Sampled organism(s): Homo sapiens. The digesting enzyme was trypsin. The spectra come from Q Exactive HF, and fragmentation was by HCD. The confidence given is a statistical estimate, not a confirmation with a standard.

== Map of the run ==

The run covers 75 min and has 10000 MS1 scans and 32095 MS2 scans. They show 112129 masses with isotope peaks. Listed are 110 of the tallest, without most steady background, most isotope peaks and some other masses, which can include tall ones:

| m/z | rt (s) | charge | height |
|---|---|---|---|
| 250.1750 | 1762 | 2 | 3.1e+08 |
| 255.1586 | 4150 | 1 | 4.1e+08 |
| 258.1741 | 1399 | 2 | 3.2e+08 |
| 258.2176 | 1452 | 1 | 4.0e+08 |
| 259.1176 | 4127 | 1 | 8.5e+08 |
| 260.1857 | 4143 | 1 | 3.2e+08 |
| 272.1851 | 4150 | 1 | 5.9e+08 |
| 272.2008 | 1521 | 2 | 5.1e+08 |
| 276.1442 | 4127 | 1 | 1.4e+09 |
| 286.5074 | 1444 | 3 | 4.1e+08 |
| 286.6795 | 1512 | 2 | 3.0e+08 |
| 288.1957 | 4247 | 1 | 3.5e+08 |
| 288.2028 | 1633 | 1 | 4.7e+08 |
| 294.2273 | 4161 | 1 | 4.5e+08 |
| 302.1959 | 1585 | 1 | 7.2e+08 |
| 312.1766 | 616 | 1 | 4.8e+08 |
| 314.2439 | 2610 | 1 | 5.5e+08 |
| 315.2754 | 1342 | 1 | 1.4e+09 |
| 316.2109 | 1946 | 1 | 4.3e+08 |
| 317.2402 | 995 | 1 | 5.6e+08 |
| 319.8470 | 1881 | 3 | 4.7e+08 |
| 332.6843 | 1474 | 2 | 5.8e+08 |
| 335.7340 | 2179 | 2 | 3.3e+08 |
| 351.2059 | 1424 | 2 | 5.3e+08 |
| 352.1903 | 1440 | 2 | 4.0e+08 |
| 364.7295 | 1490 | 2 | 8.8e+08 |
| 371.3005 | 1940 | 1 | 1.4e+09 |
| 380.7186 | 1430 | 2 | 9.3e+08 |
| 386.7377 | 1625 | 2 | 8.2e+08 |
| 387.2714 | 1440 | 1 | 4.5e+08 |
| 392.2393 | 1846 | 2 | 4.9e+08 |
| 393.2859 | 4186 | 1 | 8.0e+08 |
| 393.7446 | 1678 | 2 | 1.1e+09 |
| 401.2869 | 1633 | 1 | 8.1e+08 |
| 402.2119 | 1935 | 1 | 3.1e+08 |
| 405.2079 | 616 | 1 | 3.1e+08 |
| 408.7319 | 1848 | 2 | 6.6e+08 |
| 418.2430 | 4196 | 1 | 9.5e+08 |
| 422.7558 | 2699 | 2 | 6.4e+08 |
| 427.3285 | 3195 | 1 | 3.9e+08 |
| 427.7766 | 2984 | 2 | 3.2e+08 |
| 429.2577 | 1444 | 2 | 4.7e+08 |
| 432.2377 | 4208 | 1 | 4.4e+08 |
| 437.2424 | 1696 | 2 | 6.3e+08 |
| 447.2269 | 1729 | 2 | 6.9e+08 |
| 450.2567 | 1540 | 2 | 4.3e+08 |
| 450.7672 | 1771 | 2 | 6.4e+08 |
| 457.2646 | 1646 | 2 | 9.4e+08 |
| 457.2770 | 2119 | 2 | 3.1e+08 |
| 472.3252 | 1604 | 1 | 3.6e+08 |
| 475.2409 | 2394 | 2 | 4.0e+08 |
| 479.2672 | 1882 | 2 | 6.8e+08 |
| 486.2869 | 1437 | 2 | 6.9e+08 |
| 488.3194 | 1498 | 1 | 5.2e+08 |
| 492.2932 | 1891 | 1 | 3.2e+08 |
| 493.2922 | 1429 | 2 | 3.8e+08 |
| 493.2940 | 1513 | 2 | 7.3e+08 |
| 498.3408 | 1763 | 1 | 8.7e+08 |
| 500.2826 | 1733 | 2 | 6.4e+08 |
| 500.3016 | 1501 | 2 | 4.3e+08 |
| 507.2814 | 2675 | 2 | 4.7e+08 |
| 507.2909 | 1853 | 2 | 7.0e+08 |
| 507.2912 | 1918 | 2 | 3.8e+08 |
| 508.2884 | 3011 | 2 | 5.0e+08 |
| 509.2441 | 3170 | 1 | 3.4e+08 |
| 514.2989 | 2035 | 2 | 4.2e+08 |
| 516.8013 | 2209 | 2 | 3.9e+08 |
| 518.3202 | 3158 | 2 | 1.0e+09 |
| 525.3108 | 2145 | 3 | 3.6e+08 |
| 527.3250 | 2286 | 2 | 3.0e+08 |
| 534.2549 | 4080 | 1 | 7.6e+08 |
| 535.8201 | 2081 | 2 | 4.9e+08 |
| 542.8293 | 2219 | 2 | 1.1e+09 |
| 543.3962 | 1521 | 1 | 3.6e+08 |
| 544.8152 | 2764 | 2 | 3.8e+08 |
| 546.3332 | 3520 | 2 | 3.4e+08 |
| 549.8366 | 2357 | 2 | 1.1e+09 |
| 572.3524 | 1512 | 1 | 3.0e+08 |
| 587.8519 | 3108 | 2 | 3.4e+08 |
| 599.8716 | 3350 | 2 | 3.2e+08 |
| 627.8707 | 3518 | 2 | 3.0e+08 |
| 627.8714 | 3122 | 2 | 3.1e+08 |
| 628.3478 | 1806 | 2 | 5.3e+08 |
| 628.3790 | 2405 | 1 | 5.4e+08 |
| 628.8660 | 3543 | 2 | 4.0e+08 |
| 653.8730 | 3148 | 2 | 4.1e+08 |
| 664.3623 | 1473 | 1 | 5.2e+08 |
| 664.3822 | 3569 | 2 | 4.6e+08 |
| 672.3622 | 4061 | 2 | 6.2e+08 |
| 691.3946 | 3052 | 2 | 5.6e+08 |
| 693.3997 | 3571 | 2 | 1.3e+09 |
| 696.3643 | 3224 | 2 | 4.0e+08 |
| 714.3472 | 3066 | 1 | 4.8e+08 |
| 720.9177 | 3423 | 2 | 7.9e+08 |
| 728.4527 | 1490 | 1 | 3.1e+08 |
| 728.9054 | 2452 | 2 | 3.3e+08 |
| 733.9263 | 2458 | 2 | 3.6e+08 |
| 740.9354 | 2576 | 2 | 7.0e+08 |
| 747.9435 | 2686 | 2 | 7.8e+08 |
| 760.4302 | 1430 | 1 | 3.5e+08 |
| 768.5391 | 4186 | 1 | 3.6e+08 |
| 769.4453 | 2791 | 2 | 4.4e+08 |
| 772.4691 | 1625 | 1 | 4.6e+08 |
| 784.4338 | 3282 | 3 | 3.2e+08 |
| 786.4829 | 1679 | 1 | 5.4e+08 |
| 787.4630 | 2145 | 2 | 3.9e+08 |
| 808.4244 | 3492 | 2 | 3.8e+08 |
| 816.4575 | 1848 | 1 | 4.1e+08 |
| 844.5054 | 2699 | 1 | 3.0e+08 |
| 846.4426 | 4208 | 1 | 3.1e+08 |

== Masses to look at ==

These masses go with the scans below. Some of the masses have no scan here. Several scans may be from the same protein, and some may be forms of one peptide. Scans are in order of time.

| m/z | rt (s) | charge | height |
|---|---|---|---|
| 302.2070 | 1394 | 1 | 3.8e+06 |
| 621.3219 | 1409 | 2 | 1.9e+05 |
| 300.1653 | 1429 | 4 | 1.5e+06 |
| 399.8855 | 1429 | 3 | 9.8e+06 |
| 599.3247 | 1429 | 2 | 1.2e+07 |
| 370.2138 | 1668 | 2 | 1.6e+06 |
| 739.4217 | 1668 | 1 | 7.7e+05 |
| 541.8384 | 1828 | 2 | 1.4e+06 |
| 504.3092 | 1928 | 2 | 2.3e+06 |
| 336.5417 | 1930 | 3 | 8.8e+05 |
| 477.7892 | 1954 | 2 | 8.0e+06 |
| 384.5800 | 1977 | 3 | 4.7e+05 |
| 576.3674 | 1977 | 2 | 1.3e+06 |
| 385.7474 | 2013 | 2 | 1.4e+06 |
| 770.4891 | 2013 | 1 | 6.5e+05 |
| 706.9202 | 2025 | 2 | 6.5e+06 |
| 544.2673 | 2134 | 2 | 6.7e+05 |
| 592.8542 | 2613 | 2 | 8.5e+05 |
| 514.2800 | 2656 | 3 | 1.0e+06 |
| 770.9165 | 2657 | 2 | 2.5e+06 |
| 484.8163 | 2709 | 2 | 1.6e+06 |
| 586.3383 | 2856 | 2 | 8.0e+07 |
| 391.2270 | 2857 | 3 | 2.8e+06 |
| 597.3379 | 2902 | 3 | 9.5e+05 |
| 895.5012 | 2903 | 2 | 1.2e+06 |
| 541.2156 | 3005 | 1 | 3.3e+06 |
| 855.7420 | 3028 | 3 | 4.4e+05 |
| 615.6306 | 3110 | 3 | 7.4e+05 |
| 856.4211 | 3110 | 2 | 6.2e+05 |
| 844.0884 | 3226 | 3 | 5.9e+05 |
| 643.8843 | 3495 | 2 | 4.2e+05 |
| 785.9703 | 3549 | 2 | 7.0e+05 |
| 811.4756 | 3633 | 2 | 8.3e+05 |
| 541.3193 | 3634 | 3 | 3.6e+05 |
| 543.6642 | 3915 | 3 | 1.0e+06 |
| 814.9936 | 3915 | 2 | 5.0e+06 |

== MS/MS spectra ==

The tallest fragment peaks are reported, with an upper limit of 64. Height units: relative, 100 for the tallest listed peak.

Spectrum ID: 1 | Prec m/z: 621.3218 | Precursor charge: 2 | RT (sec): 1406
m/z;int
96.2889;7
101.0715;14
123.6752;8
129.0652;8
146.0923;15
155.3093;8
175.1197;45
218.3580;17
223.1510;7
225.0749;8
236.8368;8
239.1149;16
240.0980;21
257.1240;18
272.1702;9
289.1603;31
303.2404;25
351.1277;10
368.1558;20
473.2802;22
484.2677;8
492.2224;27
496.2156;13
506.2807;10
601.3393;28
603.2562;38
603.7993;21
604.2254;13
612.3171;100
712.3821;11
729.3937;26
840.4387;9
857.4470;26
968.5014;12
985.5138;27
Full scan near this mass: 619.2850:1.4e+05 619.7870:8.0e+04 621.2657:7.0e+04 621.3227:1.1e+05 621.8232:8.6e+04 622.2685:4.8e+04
Fragment matches: 175.1197 y_1, 289.1603 y_3, 473.2802 y_4, 601.3393 y_5, 729.3937 y_6, 857.4470 y_7, 985.5138 y_8, 257.1240 b_2, 840.4387 y_7-NH3, 239.1149 b_2-H2O, 240.0980 b_2-NH3, 368.1558 b_3-NH3, 496.2156 b_4-NH3, 101.0715 a_1, 612.3171 parent-H2O(2+)
Candidate sequences:
  QQQQQQK[Propionyl]GGR - fairly high
From: Heterogeneous nuclear ribonucleoprotein D-like (HNRNPDL, O14979)

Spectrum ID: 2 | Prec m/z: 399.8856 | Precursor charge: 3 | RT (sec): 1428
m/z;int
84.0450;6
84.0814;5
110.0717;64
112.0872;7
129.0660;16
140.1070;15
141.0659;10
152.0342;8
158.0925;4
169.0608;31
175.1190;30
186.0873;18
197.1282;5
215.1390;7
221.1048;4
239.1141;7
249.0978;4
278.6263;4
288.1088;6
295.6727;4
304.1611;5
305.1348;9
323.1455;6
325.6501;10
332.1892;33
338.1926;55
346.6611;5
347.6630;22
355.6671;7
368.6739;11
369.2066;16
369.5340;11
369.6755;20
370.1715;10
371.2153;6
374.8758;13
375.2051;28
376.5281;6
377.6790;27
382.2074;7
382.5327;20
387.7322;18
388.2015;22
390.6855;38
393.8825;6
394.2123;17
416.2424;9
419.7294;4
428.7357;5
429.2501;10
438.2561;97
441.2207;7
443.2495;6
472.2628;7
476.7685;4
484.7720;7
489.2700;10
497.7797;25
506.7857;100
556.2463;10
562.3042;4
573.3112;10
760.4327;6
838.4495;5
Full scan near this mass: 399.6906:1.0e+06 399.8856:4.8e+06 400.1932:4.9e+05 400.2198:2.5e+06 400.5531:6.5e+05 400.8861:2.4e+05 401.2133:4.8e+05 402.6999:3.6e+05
Fragment matches: 175.1190 y_1, 295.6727 y_5(2+), 387.7322 y_6(2+), 438.2561 y_7(2+), 506.7857 y_8(2+), 338.1926 y_8(3+), 186.0873 b_2, 323.1455 b_3, 371.2153 y_3-NH3, 472.2628 y_4-NH3, 573.3112 y_5-NH3, 429.2501 y_7-H2O(2+), 497.7797 y_8-H2O(2+), 562.3042 y_9-NH3(2+), 169.0608 b_2-NH3, 305.1348 b_3-H2O, 158.0925 a_2, 393.8825 parent-H2O(3+), 394.2123 parent-NH3(3+), 221.1048 HT-H2O internal, 239.1141 HT internal, 84.0450 imm. Q-NH3, 110.0717 imm. H, 112.0872 imm. R-NH3
Candidate sequences:
  GQHTK[Propionyl]TTGRR - fairly high
From: Small ribosomal subunit protein uS13 (RPS18, P62269)

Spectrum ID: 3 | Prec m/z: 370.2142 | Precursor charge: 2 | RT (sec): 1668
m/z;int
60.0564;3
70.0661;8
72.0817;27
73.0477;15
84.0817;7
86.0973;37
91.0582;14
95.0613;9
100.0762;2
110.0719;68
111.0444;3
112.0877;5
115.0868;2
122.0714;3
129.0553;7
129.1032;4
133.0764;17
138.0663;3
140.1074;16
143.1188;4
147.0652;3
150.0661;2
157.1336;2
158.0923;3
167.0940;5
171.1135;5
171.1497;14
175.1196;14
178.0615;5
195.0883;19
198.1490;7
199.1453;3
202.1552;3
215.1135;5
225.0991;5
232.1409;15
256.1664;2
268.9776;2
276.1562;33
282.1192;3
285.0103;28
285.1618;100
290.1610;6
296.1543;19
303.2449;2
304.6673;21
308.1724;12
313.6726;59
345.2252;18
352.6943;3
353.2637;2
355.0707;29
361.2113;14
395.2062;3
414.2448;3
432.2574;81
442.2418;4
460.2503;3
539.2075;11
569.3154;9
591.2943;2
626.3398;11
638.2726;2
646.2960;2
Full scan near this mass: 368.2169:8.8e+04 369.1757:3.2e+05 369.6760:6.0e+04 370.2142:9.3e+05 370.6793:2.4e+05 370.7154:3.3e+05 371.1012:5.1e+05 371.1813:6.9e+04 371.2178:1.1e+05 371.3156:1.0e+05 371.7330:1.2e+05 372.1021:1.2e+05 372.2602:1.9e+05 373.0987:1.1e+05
Fragment matches: 175.1196 y_1, 232.1409 y_2, 345.2252 y_3, 432.2574 y_4, 569.3154 y_5, 285.1618 y_5(2+), 626.3398 y_6, 313.6726 y_6(2+), 171.1135 b_2, 308.1724 b_3, 395.2062 b_4, 158.0923 y_1-NH3, 215.1135 y_2-NH3, 414.2448 y_4-H2O, 276.1562 y_5-H2O(2+), 304.6673 y_6-H2O(2+), 290.1610 b_3-H2O, 143.1188 a_2, 361.2113 parent-H2O(2+), 167.0940 GH-CO internal, 195.0883 GH internal, 225.0991 HS internal, 282.1192 GHS internal, 86.0973 imm. L/I, 110.0719 imm. H, 112.0877 imm. R-NH3
Candidate sequences:
  LGHSIGR - high
From: Ribosome production factor 1 (RPF1, Q9H9Y2)

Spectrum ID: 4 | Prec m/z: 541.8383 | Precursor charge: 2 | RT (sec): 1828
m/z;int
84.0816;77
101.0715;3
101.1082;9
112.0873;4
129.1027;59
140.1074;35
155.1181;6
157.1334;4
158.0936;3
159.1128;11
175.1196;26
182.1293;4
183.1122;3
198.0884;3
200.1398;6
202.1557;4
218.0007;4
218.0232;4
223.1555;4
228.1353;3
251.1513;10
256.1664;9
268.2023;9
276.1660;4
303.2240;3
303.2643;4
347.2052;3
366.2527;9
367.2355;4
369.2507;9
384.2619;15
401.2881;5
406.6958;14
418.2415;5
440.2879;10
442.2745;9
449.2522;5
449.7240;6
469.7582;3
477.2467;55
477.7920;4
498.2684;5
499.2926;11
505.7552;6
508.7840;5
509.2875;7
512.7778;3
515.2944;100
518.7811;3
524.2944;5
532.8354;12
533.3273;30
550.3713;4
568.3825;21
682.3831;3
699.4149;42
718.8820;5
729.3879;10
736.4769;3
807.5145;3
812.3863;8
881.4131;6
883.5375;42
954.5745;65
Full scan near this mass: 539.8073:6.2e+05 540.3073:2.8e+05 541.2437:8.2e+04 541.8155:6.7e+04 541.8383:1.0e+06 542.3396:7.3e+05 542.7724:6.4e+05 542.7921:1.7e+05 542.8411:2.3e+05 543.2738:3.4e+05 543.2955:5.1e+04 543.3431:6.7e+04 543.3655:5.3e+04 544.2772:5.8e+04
Fragment matches: 175.1196 y_1, 276.1660 y_2, 347.2052 y_3, 418.2415 y_4, 515.2944 y_5, 699.4149 y_6, 883.5375 y_7, 442.2745 y_7(2+), 954.5745 y_8, 477.7920 y_8(2+), 200.1398 b_2, 384.2619 b_3, 568.3825 b_4, 736.4769 b_6, 807.5145 b_7, 158.0936 y_1-NH3, 498.2684 y_5-NH3, 682.3831 y_6-NH3, 182.1293 b_2-H2O, 183.1122 b_2-NH3, 366.2527 b_3-H2O, 367.2355 b_3-NH3, 550.3713 b_4-H2O, 101.1082 a_1, 532.8354 parent-H2O(2+), 533.3273 parent-NH3(2+), 256.1664 AK[Propionyl] internal, 369.2507 K[Propionyl]K[Propionyl] internal, 440.2879 AK[Propionyl]K[Propionyl] internal, 84.0816 imm. K-NH3, 112.0873 imm. R-NH3
Candidate sequences:
  KAK[Propionyl]K[Propionyl]PAATR - fairly high
From: Histone H1.1 (H1-1, Q02539)

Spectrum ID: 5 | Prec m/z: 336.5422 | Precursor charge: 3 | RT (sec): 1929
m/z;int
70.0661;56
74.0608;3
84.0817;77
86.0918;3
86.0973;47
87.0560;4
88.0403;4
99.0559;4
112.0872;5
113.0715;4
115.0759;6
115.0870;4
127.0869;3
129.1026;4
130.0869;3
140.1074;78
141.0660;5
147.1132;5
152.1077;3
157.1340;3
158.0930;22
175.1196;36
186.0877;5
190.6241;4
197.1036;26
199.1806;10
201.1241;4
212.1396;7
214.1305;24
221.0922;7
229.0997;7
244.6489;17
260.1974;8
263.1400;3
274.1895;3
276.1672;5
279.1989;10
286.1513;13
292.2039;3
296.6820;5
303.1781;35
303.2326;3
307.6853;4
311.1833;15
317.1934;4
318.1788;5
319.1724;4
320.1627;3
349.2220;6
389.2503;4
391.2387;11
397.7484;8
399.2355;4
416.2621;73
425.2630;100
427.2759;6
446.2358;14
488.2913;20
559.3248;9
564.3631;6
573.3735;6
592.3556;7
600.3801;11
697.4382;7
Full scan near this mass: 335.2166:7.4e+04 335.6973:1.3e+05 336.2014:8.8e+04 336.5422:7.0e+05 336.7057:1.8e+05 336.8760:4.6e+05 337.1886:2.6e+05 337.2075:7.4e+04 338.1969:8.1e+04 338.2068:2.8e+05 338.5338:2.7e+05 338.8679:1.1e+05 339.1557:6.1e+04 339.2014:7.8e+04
Fragment matches: 175.1196 y_1, 303.1781 y_2, 416.2621 y_3, 600.3801 y_4, 697.4382 y_5, 349.2220 y_5(2+), 397.7484 y_6(2+), 214.1305 b_2, 311.1833 b_3, 592.3556 b_5, 296.6820 b_5(2+), 158.0930 y_1-NH3, 286.1513 y_2-NH3, 399.2355 y_3-NH3, 197.1036 b_2-NH3, 99.0559 b_2-NH3(2+), 564.3631 a_5, 70.0661 imm. P, 86.0973 imm. L/I, 112.0872 imm. R-NH3
Candidate sequences:
  GRPPK[Propionyl]LQR - fairly high
From: N-acylneuraminate cytidylyltransferase (CMAS, Q8NFW8)

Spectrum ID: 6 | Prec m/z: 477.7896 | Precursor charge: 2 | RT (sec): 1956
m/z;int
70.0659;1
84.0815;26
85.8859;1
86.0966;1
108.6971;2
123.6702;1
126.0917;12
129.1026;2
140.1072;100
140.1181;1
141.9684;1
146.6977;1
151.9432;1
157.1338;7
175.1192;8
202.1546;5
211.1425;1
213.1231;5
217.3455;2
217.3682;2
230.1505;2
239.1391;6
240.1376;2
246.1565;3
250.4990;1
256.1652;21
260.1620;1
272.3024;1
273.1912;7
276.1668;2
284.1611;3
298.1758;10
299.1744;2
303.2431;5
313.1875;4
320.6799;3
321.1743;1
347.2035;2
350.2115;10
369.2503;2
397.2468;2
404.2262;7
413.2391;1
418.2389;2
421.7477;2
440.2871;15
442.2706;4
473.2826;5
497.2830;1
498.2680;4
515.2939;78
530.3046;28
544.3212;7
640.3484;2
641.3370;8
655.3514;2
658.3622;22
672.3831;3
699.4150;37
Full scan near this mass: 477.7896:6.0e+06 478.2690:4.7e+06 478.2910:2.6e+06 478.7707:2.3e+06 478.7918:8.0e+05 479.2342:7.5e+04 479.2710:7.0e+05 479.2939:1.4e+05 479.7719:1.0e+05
Against scan 4, this peptide measures about 128.10 Da lighter. Recurring here: scan 4's y_1, y_2, y_3, y_4, y_5, y_6 and y_7(2+). Moved by the same mass: scan 4's b_3 to 256.1652 (b_2 here), b_4 to 440.2871 (b_3 here).
Fragment matches: 175.1192 y_1, 276.1668 y_2, 347.2035 y_3, 418.2389 y_4, 515.2939 y_5, 699.4150 y_6, 350.2115 y_6(2+), 442.2706 y_7(2+), 256.1652 b_2, 440.2871 b_3, 497.2830 y_5-H2O, 498.2680 y_5-NH3, 239.1391 b_2-NH3, 70.0659 imm. P
Candidate sequences:
  AK[Propionyl]K[Propionyl]PAATR - fairly high
From: Histone H1.1 (H1-1, Q02539)

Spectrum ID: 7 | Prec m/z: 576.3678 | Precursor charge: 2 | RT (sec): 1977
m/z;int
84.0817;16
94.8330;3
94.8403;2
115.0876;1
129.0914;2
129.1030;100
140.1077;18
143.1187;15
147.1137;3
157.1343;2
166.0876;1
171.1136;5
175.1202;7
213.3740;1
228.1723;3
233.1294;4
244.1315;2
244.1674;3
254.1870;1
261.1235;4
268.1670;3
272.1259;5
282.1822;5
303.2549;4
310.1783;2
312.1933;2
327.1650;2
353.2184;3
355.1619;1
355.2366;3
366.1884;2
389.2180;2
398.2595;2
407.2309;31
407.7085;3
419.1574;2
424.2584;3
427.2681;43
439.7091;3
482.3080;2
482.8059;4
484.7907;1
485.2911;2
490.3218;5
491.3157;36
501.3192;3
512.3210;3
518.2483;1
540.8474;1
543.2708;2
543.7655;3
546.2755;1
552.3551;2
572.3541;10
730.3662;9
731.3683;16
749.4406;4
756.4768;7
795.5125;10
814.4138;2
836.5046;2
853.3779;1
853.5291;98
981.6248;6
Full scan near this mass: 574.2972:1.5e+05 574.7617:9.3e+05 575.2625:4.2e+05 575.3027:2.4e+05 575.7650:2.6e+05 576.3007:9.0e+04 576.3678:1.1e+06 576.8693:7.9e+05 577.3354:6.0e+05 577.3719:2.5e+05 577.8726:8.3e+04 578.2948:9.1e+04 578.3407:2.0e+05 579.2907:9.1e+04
Fragment matches: 175.1202 y_1, 501.3192 y_4, 572.3541 y_5, 756.4768 y_6, 853.5291 y_7, 427.2681 y_7(2+), 981.6248 y_8, 491.3157 y_8(2+), 540.8474 y_9(2+), 171.1136 b_2, 836.5046 y_7-NH3, 482.8059 y_8-NH3(2+), 282.1822 b_3-NH3, 353.2184 b_7-NH3(2+), 143.1187 a_2, 228.1723 VK internal, 424.2584 PK[Propionyl]AA internal, 84.0817 imm. K-NH3
Candidate sequences:
  AVKPK[Propionyl]AAK[Propionyl]AR - fairly high
From: Histone H1.1 (H1-1, Q02539)

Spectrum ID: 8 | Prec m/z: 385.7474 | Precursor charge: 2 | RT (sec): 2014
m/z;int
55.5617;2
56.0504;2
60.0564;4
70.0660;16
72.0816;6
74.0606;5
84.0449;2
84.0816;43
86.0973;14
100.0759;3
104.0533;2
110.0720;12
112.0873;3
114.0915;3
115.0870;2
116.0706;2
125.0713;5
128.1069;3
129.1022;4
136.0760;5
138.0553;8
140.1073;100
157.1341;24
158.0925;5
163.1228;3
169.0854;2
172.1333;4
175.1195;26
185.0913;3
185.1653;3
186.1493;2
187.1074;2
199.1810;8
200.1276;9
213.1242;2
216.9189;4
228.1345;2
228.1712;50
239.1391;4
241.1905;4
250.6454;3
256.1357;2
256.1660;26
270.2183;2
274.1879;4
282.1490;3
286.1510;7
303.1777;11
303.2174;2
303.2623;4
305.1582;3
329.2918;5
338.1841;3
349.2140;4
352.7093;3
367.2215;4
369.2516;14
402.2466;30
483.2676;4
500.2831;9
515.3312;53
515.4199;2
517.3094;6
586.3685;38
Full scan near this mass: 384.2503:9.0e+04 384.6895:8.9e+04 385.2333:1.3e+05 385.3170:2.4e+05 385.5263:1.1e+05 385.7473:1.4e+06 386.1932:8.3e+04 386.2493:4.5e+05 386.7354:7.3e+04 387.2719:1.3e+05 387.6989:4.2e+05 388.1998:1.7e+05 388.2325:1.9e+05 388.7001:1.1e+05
Fragment matches: 175.1195 y_1, 303.1777 y_2, 402.2466 y_3, 515.3312 y_4, 586.3685 y_5, 256.1660 b_3, 369.2516 b_4, 158.0925 y_1-NH3, 286.1510 y_2-NH3, 157.1341 a_2, 228.1712 a_3, 228.1345 VQ internal, 72.0816 imm. V, 84.0449 imm. Q-NH3, 86.0973 imm. L/I, 112.0873 imm. R-NH3
Candidate sequences:
  LAALVQR - fairly high
From: Coiled-coil domain-containing protein 85B (CCDC85B, Q15834)

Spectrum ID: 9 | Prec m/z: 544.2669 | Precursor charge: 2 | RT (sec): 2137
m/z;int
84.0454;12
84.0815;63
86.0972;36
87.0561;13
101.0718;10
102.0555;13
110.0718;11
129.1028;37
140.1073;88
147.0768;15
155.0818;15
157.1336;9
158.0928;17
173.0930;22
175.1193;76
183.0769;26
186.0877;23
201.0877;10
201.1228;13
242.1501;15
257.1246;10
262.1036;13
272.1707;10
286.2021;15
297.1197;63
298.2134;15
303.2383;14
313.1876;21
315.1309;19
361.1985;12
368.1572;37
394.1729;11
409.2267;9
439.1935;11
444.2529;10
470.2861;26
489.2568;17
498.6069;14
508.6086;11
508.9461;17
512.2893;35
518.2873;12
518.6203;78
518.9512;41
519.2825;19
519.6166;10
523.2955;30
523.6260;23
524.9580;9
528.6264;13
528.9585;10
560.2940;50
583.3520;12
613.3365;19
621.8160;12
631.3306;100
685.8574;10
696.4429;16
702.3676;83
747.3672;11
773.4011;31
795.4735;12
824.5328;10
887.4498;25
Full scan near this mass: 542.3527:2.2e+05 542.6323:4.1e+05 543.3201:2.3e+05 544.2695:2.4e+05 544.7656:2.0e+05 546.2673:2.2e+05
Fragment matches: 175.1193 y_1, 361.1985 y_2, 489.2568 y_3, 560.2940 y_4, 631.3306 y_5, 702.3676 y_6, 773.4011 y_7, 887.4498 y_8, 201.0877 b_2, 315.1309 b_3, 158.0928 y_1-NH3, 183.0769 b_2-H2O, 297.1197 b_3-H2O, 368.1572 b_4-H2O, 439.1935 b_5-H2O, 102.0555 a_1, 173.0930 a_2, 257.1246 ANA internal, 84.0454 imm. E-H2O, 87.0561 imm. N, 101.0718 imm. Q
Candidate sequences:
  EANAAAAQWR - high
From: Homer protein homolog 3 (HOMER3, Q9NSC5)

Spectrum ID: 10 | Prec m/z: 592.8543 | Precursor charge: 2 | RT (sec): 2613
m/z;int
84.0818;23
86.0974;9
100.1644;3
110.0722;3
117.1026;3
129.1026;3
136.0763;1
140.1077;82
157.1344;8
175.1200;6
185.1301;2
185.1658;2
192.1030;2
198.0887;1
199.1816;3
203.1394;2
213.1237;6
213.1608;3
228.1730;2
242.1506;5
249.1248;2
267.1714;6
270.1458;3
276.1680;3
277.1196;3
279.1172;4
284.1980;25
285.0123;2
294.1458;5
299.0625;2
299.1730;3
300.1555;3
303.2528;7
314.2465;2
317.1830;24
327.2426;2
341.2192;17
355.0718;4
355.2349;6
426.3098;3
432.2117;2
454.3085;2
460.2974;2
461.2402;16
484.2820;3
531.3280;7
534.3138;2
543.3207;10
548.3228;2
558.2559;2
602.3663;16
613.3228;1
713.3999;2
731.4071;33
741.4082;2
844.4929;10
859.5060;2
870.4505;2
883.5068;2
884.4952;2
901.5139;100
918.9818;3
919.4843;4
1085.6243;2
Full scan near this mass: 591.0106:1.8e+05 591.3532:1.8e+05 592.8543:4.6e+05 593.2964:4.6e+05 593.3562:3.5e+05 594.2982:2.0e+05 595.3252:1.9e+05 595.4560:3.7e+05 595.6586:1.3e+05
Fragment matches: 175.1200 y_1, 276.1680 y_2, 531.3280 y_4, 602.3663 y_5, 731.4071 y_6, 844.4929 y_7, 901.5139 y_8, 543.3207 y_9(2+), 284.1980 b_2, 341.2192 b_3, 454.3085 b_4, 713.3999 y_6-H2O, 883.5068 y_8-H2O, 884.4952 y_8-NH3, 534.3138 y_9-H2O(2+), 267.1714 b_2-NH3, 426.3098 a_4, 242.1506 K[Propionyl]G internal, 300.1555 GIE internal, 355.2349 K[Propionyl]GI internal, 484.2820 K[Propionyl]GIE internal, 86.0974 imm. L/I
Candidate sequences:
  VK[Propionyl]GIEAAK[Propionyl]TR - fairly high
From: Zinc finger protein 385A (ZNF385A, Q96PM9)

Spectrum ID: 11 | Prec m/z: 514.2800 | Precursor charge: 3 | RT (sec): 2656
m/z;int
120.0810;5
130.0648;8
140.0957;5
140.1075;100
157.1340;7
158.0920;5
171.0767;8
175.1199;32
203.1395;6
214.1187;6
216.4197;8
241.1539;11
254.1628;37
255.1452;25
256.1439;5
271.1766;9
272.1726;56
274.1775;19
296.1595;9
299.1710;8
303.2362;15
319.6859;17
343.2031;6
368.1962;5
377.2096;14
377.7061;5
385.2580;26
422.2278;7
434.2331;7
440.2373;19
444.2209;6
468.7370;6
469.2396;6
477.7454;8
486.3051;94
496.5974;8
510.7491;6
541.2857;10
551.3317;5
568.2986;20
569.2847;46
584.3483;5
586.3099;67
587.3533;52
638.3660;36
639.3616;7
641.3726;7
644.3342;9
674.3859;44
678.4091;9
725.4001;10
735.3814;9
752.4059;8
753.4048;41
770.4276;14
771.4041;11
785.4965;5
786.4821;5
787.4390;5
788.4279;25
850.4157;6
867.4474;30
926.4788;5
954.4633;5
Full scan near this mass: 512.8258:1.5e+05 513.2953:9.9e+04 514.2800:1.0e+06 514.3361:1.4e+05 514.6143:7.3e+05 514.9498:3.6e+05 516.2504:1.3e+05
Fragment matches: 175.1199 y_1, 272.1726 y_2, 385.2580 y_3, 486.3051 y_4, 587.3533 y_5, 674.3859 y_6, 788.4279 y_7, 644.3342 y_10(2+), 254.1628 b_2, 440.2373 b_3, 569.2847 b_4, 753.4048 b_5, 377.2096 b_5(2+), 867.4474 b_6, 434.2331 b_6(2+), 477.7454 b_7(2+), 158.0920 y_1-NH3, 255.1452 y_2-NH3, 770.4276 y_7-H2O, 771.4041 y_7-NH3, 422.2278 b_3-H2O, 368.1962 b_5-H2O(2+), 850.4157 b_6-NH3, 468.7370 b_7-H2O(2+), 541.2857 a_4, 271.1766 K[Propionyl]N-CO internal, 299.1710 K[Propionyl]N internal, 469.2396 b_7-H2O(2+) M+1
Candidate sequences:
  RPWEK[Propionyl]NSTTLPR - fairly high
From: Vasodilator-stimulated phosphoprotein (VASP, P50552)

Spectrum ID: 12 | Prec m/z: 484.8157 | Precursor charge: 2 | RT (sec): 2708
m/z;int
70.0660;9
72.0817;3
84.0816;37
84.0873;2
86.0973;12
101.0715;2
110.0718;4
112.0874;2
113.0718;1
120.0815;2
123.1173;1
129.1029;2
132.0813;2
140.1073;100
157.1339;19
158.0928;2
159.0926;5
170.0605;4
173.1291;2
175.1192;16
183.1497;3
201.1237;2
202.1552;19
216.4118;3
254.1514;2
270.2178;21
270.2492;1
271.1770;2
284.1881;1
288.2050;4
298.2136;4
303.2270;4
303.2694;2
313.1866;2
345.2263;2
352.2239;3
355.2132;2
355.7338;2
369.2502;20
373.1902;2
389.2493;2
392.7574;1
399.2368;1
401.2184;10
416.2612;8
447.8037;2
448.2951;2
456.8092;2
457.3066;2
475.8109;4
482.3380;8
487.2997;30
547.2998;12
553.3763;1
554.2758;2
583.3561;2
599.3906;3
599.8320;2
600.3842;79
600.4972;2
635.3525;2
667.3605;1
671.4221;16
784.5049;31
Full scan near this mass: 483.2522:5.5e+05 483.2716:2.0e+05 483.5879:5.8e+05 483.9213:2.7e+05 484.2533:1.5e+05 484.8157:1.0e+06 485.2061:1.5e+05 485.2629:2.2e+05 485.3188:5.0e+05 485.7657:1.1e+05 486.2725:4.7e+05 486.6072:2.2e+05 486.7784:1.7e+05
Fragment matches: 175.1192 y_1, 288.2050 y_2, 416.2612 y_3, 487.2997 y_4, 600.3842 y_5, 671.4221 y_6, 784.5049 y_7, 392.7574 y_7(2+), 298.2136 b_2, 369.2502 b_3, 482.3380 b_4, 553.3763 b_5, 158.0928 y_1-NH3, 271.1770 y_2-NH3, 399.2368 y_3-NH3, 583.3561 y_5-NH3, 352.2239 b_3-NH3, 389.2493 b_7-NH3(2+), 157.1339 a_1, 270.2178 a_2, 475.8109 parent-H2O(2+), 313.1866 LAQ internal, 86.0973 imm. L/I, 101.0715 imm. Q, 112.0874 imm. R-NH3
Candidate sequences:
  K[Propionyl]LALAQLR - medium
  [Propionyl]-KLALAQLR - very low
Localization is not certain.
From: Coiled-coil alpha-helical rod protein 1 (CCHCR1, Q8TD31)

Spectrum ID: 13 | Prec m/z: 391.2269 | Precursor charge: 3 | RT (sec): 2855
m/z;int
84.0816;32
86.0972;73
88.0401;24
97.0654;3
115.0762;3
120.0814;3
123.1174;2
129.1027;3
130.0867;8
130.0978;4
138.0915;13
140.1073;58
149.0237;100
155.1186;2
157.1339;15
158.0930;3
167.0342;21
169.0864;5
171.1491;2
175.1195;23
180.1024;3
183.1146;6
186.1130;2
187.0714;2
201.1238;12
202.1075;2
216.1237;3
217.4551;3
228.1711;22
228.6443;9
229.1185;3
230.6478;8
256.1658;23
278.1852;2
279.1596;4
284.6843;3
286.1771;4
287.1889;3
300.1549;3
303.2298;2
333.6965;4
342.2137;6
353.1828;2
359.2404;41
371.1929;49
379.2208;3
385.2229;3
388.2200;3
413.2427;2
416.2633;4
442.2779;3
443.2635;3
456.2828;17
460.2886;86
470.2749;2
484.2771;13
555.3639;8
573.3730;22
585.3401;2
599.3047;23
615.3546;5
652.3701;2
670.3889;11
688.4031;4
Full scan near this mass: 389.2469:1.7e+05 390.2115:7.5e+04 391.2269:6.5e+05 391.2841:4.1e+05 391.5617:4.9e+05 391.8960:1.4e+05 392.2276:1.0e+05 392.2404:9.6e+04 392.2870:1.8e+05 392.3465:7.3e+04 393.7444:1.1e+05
Fragment matches: 175.1195 y_1, 359.2404 y_2, 460.2886 y_3, 230.6478 y_3(2+), 573.3730 y_4, 287.1889 y_4(2+), 688.4031 y_5, 256.1658 b_2, 371.1929 b_3, 484.2771 b_4, 599.3047 b_5, 300.1549 b_5(2+), 158.0930 y_1-NH3, 342.2137 y_2-NH3, 442.2779 y_3-H2O, 443.2635 y_3-NH3, 555.3639 y_4-H2O, 278.1852 y_4-H2O(2+), 670.3889 y_5-H2O, 353.1828 b_3-H2O, 157.1339 a_1, 228.1711 a_2, 456.2828 a_4, 385.2229 parent-H2O(3+), 187.0714 AD internal, 201.1238 DI-CO internal, 229.1185 DI internal, 286.1771 TK[Propionyl] internal, 86.0972 imm. L/I, 88.0401 imm. D
Candidate sequences:
  K[Propionyl]ADIDLTK[Propionyl]R - fairly high
From: Small ribosomal subunit protein uS13 (RPS18, P62269)

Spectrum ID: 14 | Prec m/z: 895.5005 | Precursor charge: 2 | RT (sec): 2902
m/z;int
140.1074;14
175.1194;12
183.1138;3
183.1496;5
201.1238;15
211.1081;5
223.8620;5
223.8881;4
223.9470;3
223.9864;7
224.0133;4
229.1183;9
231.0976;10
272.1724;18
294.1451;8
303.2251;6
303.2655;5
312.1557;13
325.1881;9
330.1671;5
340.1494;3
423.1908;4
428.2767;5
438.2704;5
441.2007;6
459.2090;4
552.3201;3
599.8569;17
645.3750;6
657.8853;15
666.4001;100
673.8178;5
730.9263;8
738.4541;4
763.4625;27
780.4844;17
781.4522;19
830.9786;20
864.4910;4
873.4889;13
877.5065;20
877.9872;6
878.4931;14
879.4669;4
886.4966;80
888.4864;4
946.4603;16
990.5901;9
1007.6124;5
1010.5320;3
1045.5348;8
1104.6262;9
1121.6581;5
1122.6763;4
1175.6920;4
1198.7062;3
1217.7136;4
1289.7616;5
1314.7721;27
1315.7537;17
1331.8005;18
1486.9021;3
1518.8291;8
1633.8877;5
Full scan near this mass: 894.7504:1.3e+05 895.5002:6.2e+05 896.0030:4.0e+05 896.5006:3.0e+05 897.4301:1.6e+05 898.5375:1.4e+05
Fragment matches: 175.1194 y_1, 272.1724 y_2, 428.2767 y_3, 780.4844 y_6, 1007.6124 y_8, 1121.6581 y_9, 1331.8005 y_11, 666.4001 y_11(2+), 730.9263 y_12(2+), 781.4522 y_13(2+), 830.9786 y_14(2+), 229.1183 b_2, 330.1671 b_3, 459.2090 b_4, 1518.8291 b_13, 763.4625 y_6-NH3, 877.5065 y_7-NH3, 990.5901 y_8-NH3, 1104.6262 y_9-NH3, 1217.7136 y_10-NH3, 1314.7721 y_11-NH3, 657.8853 y_11-NH3(2+), 211.1081 b_2-H2O, 312.1557 b_3-H2O, 441.2007 b_4-H2O, 201.1238 a_2, 886.4966 parent-H2O(2+), 231.0976 TE internal, 325.1881 PLN internal, 438.2704 PLNL internal
Candidate sequences:
  EVTEPLNLNPAK[Propionyl]RPR - fairly high
From: N-acylneuraminate cytidylyltransferase (CMAS, Q8NFW8)

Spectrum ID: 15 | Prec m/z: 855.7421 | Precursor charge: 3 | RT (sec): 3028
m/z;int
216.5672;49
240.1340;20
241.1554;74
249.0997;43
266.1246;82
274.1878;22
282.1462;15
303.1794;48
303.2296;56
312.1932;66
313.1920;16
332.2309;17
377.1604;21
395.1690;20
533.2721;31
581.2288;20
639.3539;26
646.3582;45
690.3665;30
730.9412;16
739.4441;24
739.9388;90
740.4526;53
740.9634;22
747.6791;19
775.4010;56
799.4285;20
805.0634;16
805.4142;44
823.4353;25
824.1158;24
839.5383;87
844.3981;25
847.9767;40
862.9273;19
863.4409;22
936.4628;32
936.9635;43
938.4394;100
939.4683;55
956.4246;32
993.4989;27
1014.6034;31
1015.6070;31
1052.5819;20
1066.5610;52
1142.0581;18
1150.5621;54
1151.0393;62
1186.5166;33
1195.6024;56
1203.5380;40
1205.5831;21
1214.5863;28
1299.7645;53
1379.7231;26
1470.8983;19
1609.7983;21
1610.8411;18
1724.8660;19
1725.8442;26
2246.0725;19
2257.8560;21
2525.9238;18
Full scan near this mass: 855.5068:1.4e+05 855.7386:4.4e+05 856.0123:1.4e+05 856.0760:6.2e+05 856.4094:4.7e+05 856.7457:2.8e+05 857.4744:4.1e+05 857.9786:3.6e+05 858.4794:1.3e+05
Fragment matches: 303.1794 y_2, 533.2721 y_4, 646.3582 y_5, 775.4010 y_6, 1066.5610 y_8, 1195.6024 y_9, 1379.7231 y_10, 690.3665 y_10(2+), 1609.7983 y_12, 805.4142 y_12(2+), 1724.8660 y_13, 862.9273 y_13(2+), 936.4628 y_14(2+), 1150.5621 y_18(2+), 1214.5863 y_19(2+), 266.1246 b_2, 395.1690 b_3, 581.2288 b_5, 956.4246 b_8, 1186.5166 b_10, 1142.0581 y_18-NH3(2+), 1205.5831 y_19-H2O(2+), 249.0997 b_2-NH3, 377.1604 b_3-H2O, 936.9635 y_14(2+) M+1
Candidate sequences:
  HQEGEIFDTEK[Propionyl]EKYEITEQR - fairly high
From: Large ribosomal subunit protein eL6 (RPL6, Q02878)

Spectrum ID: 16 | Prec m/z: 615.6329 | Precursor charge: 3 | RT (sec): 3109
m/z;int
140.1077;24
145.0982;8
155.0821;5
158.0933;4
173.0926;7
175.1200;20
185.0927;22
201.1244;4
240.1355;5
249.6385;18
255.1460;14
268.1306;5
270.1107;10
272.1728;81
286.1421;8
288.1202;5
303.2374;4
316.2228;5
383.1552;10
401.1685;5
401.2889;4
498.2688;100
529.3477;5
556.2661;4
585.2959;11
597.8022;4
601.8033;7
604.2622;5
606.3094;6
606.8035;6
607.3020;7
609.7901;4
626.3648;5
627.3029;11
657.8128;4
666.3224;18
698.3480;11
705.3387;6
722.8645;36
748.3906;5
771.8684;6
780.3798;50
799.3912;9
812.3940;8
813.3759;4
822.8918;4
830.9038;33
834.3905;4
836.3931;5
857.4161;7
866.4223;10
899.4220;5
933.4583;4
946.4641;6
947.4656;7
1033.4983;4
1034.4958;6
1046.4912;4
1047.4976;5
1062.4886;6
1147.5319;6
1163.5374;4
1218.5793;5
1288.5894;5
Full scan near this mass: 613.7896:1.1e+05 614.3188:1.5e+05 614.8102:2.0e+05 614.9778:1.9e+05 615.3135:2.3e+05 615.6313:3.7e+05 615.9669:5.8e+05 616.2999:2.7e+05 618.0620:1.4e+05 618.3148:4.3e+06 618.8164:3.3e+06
Fragment matches: 175.1200 y_1, 272.1728 y_2, 498.2688 y_4, 249.6385 y_4(2+), 698.3480 y_6, 812.3940 y_7, 899.4220 y_8, 1046.4912 y_9, 601.8033 y_10(2+), 666.3224 y_11(2+), 722.8645 y_12(2+), 780.3798 y_13(2+), 830.9038 y_14(2+), 866.4223 y_15(2+), 185.0927 b_2, 286.1421 b_3, 401.1685 b_4, 799.3912 b_7, 946.4641 b_8, 1033.4983 b_9, 1147.5319 b_10, 1218.5793 b_11, 609.7901 b_11(2+), 158.0933 y_1-NH3, 255.1460 y_2-NH3, 657.8128 y_11-NH3(2+), 771.8684 y_13-NH3(2+), 857.4161 y_15-H2O(2+), 268.1306 b_3-H2O, 383.1552 b_4-H2O, 145.0982 AT-CO internal, 155.0821 AT-H2O internal, 173.0926 AT internal, 270.1107 ATD-H2O internal, 288.1202 ATD internal, 947.4656 b_8 M+1
Candidate sequences:
  [Acetyl]-AATDLERFSNAEPEPR - high
From: Septin-8 (SEPTIN8, Q92599)

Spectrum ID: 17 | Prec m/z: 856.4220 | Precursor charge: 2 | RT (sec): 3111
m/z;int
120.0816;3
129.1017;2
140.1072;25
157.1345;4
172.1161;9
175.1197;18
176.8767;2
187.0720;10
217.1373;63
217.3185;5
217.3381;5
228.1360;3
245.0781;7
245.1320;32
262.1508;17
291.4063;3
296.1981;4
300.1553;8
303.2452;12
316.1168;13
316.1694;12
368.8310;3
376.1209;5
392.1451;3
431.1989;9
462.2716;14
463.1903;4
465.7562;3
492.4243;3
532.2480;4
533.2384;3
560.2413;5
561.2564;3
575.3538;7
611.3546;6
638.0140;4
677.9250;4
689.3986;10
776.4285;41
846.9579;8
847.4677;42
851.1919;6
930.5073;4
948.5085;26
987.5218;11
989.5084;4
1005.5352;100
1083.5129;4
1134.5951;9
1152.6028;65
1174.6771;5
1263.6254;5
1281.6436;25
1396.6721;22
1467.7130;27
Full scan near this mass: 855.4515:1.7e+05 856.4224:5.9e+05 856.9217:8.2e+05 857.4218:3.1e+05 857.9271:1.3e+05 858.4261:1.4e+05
Fragment matches: 175.1197 y_1, 262.1508 y_2, 462.2716 y_3, 575.3538 y_4, 689.3986 y_5, 776.4285 y_6, 847.4677 y_7, 948.5085 y_8, 1005.5352 y_9, 1152.6028 y_10, 1281.6436 y_11, 1396.6721 y_12, 1467.7130 y_13, 245.1320 b_2, 316.1694 b_3, 431.1989 b_4, 560.2413 b_5, 930.5073 y_8-H2O, 465.7562 y_8-H2O(2+), 987.5218 y_9-H2O, 1134.5951 y_10-H2O, 1263.6254 y_11-H2O, 217.1373 a_2, 532.2480 a_5, 187.0720 AD internal, 228.1360 NI internal, 245.0781 DE internal, 300.1553 LAD internal, 316.1168 ADE internal, 392.1451 DEF internal, 120.0816 imm. F
Candidate sequences:
  MLADEFGTASNIK[Lactyl]SR - medium
From: Eukaryotic peptide chain release factor subunit 1 (ETF1, P62495), if the peptide is right

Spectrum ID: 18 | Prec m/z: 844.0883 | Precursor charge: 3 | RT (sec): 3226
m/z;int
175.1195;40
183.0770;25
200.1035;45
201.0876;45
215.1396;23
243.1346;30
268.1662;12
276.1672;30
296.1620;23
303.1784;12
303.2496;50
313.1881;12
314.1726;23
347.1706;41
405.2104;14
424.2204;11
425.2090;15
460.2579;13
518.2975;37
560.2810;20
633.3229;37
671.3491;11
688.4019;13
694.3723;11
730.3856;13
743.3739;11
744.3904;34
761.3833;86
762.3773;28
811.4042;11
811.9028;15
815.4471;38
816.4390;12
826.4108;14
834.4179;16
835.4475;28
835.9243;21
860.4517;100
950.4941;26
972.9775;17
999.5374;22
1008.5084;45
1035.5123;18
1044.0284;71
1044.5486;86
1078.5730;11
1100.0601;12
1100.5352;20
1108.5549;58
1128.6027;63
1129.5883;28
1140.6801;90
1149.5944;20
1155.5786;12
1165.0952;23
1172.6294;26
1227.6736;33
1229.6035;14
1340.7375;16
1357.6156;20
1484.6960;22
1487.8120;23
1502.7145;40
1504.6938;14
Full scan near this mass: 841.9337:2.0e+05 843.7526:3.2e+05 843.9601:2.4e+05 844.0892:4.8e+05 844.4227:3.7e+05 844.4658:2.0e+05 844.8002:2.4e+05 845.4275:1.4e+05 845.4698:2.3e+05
Fragment matches: 175.1195 y_1, 276.1672 y_2, 405.2104 y_3, 518.2975 y_4, 633.3229 y_5, 761.3833 y_6, 860.4517 y_7, 1172.6294 y_9, 972.9775 y_15(2+), 1008.5084 y_16(2+), 1044.0284 y_17(2+), 1108.5549 y_18(2+), 1165.0952 y_19(2+), 201.0876 b_2, 314.1726 b_3, 1357.6156 b_12, 743.3739 y_6-H2O, 1035.5123 y_17-NH3(2+), 183.0770 b_2-H2O, 296.1620 b_3-H2O, 425.2090 b_4-H2O, 826.4108 b_14-H2O(2+), 215.1396 LE-CO internal, 243.1346 LE internal, 313.1881 QK[Propionyl] internal
Candidate sequences:
  EALEAAEREETQQK[Propionyl]VQDLETR as its M+1 isotope - fairly high
From: Homer protein homolog 3 (HOMER3, Q9NSC5)

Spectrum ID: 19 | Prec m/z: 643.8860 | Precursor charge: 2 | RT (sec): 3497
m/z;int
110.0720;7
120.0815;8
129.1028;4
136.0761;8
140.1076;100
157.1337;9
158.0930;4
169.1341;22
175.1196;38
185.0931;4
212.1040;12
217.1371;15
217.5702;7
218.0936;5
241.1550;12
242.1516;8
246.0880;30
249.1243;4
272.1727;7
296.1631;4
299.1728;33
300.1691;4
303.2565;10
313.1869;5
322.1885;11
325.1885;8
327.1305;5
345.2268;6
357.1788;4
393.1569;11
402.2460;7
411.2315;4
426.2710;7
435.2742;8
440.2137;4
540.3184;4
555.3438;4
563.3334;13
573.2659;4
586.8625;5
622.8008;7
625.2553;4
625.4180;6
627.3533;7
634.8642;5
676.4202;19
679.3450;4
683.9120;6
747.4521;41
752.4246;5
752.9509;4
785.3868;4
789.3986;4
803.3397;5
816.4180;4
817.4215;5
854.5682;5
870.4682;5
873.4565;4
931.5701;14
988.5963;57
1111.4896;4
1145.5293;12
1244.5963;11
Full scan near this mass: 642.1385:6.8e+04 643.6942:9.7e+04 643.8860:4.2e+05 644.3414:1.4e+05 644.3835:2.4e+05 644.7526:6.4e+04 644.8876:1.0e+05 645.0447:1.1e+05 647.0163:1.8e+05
Fragment matches: 175.1196 y_1, 322.1885 y_2, 435.2742 y_3, 563.3334 y_4, 676.4202 y_5, 747.4521 y_6, 931.5701 y_7, 988.5963 y_8, 586.8625 y_9(2+), 299.1728 b_3, 540.3184 b_5, 158.0930 y_1-NH3, 313.1869 GK[Propionyl]A internal, 426.2710 K[Propionyl]GK[Propionyl] internal, 120.0815 imm. F
Candidate sequences:
  GGK[Propionyl]GK[Propionyl]ALQLFR - fairly high
From: Sphingosine kinase 1 (SPHK1, Q9NYA1)

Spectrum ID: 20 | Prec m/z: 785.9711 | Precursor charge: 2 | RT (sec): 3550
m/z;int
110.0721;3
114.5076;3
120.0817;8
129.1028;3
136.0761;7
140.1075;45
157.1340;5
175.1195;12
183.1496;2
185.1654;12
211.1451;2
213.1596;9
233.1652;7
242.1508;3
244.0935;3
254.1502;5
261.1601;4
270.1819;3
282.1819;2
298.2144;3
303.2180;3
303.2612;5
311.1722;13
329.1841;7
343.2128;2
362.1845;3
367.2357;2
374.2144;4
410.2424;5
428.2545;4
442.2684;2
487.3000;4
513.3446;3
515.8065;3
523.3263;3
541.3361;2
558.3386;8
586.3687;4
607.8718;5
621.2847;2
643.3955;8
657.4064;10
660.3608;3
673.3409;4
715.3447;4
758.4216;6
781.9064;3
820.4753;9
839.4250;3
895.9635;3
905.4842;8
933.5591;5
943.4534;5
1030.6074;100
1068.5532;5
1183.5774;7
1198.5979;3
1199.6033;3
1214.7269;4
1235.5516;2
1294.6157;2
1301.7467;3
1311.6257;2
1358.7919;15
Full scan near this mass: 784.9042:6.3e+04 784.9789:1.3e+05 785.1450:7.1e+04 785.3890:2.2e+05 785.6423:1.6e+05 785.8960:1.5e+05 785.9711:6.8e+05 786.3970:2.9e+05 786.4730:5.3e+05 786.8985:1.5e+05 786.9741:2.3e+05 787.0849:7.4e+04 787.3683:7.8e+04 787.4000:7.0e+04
Fragment matches: 175.1195 y_1, 374.2144 y_3, 487.3000 y_4, 558.3386 y_5, 657.4064 y_6, 820.4753 y_7, 933.5591 y_8, 1030.6074 y_9, 515.8065 y_9(2+), 1214.7269 y_10, 607.8718 y_10(2+), 1301.7467 y_11, 1358.7919 y_12, 213.1596 b_2, 270.1819 b_3, 541.3361 b_5, 523.3263 b_5-H2O, 367.2357 b_7-H2O(2+), 185.1654 a_2, 513.3446 a_5, 183.1496 PL-CO internal, 211.1451 PL internal, 282.1819 K[Propionyl]P internal, 311.1722 GSK[Propionyl]-H2O internal, 329.1841 GSK[Propionyl] internal, 428.2545 VGSK[Propionyl] internal, 136.0761 imm. Y
Candidate sequences:
  IVGSK[Propionyl]PLYVALAQR - fairly high
From: Polyadenylate-binding protein 4 (PABPC4, Q13310)

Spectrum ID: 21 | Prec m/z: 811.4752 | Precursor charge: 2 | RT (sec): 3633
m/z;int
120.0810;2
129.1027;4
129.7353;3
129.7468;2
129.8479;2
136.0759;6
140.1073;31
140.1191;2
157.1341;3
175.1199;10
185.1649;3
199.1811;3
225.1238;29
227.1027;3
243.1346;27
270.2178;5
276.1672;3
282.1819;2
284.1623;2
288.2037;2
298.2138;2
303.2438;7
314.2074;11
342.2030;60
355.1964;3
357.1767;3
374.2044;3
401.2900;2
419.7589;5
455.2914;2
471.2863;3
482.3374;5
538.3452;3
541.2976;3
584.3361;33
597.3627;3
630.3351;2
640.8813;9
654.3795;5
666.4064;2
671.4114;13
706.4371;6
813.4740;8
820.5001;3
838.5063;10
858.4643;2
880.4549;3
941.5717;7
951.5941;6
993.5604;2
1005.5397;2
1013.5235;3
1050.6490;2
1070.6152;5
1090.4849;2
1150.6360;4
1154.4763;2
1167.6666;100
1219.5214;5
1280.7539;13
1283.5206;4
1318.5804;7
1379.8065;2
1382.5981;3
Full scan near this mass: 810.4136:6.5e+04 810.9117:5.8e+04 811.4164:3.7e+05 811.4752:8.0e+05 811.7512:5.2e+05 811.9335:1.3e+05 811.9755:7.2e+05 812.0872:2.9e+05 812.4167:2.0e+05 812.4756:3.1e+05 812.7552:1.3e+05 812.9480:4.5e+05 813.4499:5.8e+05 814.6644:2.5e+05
Fragment matches: 175.1199 y_1, 288.2037 y_2, 401.2900 y_3, 538.3452 y_4, 666.4064 y_5, 813.4740 y_6, 941.5717 y_7, 471.2863 y_7(2+), 1070.6152 y_8, 1167.6666 y_9, 584.3361 y_9(2+), 1280.7539 y_10, 640.8813 y_10(2+), 1379.8065 y_11, 243.1346 b_2, 342.2030 b_3, 455.2914 b_4, 1150.6360 y_9-NH3, 225.1238 b_2-H2O, 314.2074 a_3, 227.1027 PE internal, 355.1964 PEK internal, 120.0810 imm. F
Candidate sequences:
  [Acetyl]-SLVIPEKFQHILR - high
From: Small ribosomal subunit protein uS13 (RPS18, P62269)

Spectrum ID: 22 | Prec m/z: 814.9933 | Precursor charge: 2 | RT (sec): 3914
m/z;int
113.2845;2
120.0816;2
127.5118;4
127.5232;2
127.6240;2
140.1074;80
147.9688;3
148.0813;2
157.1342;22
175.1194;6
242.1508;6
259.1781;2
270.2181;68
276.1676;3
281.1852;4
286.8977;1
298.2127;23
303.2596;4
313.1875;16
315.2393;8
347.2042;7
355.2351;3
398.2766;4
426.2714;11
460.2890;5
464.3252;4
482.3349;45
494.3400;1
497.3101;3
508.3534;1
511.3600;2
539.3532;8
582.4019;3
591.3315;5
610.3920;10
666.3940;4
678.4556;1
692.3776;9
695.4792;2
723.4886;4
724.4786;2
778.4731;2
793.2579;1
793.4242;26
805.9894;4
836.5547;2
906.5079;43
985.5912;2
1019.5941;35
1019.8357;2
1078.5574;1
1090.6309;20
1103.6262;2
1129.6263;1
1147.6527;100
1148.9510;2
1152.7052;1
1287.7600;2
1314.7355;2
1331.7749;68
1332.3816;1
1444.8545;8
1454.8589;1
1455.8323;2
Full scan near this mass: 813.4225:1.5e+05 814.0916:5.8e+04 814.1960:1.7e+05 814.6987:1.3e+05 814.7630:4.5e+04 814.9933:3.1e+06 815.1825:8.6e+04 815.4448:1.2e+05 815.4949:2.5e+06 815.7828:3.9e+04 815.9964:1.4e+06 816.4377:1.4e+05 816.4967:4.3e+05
Fragment matches: 175.1194 y_1, 276.1676 y_2, 347.2042 y_3, 460.2890 y_4, 591.3315 y_5, 692.3776 y_6, 793.4242 y_7, 906.5079 y_8, 1019.5941 y_9, 1090.6309 y_10, 1147.6527 y_11, 1331.7749 y_12, 666.3940 y_12(2+), 1444.8545 y_13, 298.2127 b_2, 482.3349 b_3, 539.3532 b_4, 610.3920 b_5, 836.5547 b_7, 1454.8589 b_13, 1314.7355 y_12-NH3, 281.1852 b_2-NH3, 464.3252 b_3-H2O, 157.1342 a_1, 270.2181 a_2, 511.3600 a_4, 582.4019 a_5, 805.9894 parent-H2O(2+), 242.1508 K[Propionyl]G internal, 313.1875 K[Propionyl]GA internal, 355.2351 LK[Propionyl]G internal, 426.2714 LK[Propionyl]GA internal
Candidate sequences:
  K[Propionyl]LK[Propionyl]GAILTTMLATR - fairly high
From: Calcium/calmodulin-dependent protein kinase type II subunit delta (CAMK2D, Q13557) (or a close relative)

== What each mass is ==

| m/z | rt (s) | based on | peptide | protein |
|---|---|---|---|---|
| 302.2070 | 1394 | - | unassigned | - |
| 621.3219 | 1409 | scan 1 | QQQQQQK[Propionyl]GGR | HNRNPDL |
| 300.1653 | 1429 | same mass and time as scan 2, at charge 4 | GQHTK[Propionyl]TTGRR | RPS18 |
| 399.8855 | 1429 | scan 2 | GQHTK[Propionyl]TTGRR | RPS18 |
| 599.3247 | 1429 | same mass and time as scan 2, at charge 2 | GQHTK[Propionyl]TTGRR | RPS18 |
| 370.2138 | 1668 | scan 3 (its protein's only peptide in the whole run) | LGHSIGR | RPF1 (rests on one peptide) |
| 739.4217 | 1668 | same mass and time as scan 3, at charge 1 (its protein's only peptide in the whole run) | LGHSIGR | RPF1 (rests on one peptide) |
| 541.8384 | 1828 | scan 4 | KAK[Propionyl]K[Propionyl]PAATR | H1-1 |
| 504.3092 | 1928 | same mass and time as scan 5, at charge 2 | GRPPK[Propionyl]LQR | CMAS |
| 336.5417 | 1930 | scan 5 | GRPPK[Propionyl]LQR | CMAS |
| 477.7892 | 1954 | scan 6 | AK[Propionyl]K[Propionyl]PAATR | H1-1 |
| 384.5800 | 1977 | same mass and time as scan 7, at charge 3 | AVKPK[Propionyl]AAK[Propionyl]AR | H1-1 |
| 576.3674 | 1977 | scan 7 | AVKPK[Propionyl]AAK[Propionyl]AR | H1-1 |
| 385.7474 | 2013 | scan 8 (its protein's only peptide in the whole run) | LAALVQR | CCDC85B (rests on one peptide) |
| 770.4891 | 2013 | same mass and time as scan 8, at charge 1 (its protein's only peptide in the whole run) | LAALVQR | CCDC85B (rests on one peptide) |
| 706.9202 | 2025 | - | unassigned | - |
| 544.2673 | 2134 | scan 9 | EANAAAAQWR | HOMER3 |
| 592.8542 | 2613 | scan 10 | VK[Propionyl]GIEAAK[Propionyl]TR | ZNF385A |
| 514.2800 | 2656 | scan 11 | RPWEK[Propionyl]NSTTLPR | VASP |
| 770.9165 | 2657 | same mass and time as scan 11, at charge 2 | RPWEK[Propionyl]NSTTLPR | VASP |
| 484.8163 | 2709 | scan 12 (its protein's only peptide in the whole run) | K[Propionyl]LALAQLR (site uncertain) | CCHCR1 (rests on one peptide) |
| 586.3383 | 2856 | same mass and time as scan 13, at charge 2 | K[Propionyl]ADIDLTK[Propionyl]R | RPS18 |
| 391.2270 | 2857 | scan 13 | K[Propionyl]ADIDLTK[Propionyl]R | RPS18 |
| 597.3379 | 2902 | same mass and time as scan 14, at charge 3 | EVTEPLNLNPAK[Propionyl]RPR | CMAS |
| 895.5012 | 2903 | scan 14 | EVTEPLNLNPAK[Propionyl]RPR | CMAS |
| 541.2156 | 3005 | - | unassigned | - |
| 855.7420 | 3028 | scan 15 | HQEGEIFDTEK[Propionyl]EKYEITEQR | RPL6 |
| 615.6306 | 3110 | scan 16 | [Acetyl]-AATDLERFSNAEPEPR | SEPTIN8 |
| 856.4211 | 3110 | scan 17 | MLADEFGTASNIK[Lactyl]SR (uncertain) | ETF1, if the peptide is right |
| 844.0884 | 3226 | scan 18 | EALEAAEREETQQK[Propionyl]VQDLETR as its M+1 isotope | HOMER3 |
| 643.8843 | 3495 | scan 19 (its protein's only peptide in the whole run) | GGK[Propionyl]GK[Propionyl]ALQLFR | SPHK1 (rests on one peptide) |
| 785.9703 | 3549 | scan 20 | IVGSK[Propionyl]PLYVALAQR | PABPC4 |
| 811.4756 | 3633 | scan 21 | [Acetyl]-SLVIPEKFQHILR | RPS18 |
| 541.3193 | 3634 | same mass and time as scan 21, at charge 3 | [Acetyl]-SLVIPEKFQHILR | RPS18 |
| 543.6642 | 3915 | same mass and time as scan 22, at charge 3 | K[Propionyl]LK[Propionyl]GAILTTMLATR | CAMK2D (or a close relative) |
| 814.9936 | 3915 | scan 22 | K[Propionyl]LK[Propionyl]GAILTTMLATR | CAMK2D (or a close relative) |

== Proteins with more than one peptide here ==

- Scans 2, 13 and 21: 3 peptides of Small ribosomal subunit protein uS13 (RPS18, P62269). These scans cover residues 2-14, 47-55 and 133-142 of its 152 residues.
- Scans 4, 6 and 7: 3 peptides of Histone H1.1 (H1-1, Q02539). These scans cover residues 155-163 and 189-198 of its 215 residues.
- Scans 5 and 14: 2 peptides of N-acylneuraminate cytidylyltransferase (CMAS, Q8NFW8). These scans cover residues 22-29 and 189-203 of its 434 residues.
- Scans 9 and 18: 2 peptides of Homer protein homolog 3 (HOMER3, Q9NSC5). These scans cover residues 205-214 and 283-303 of its 361 residues.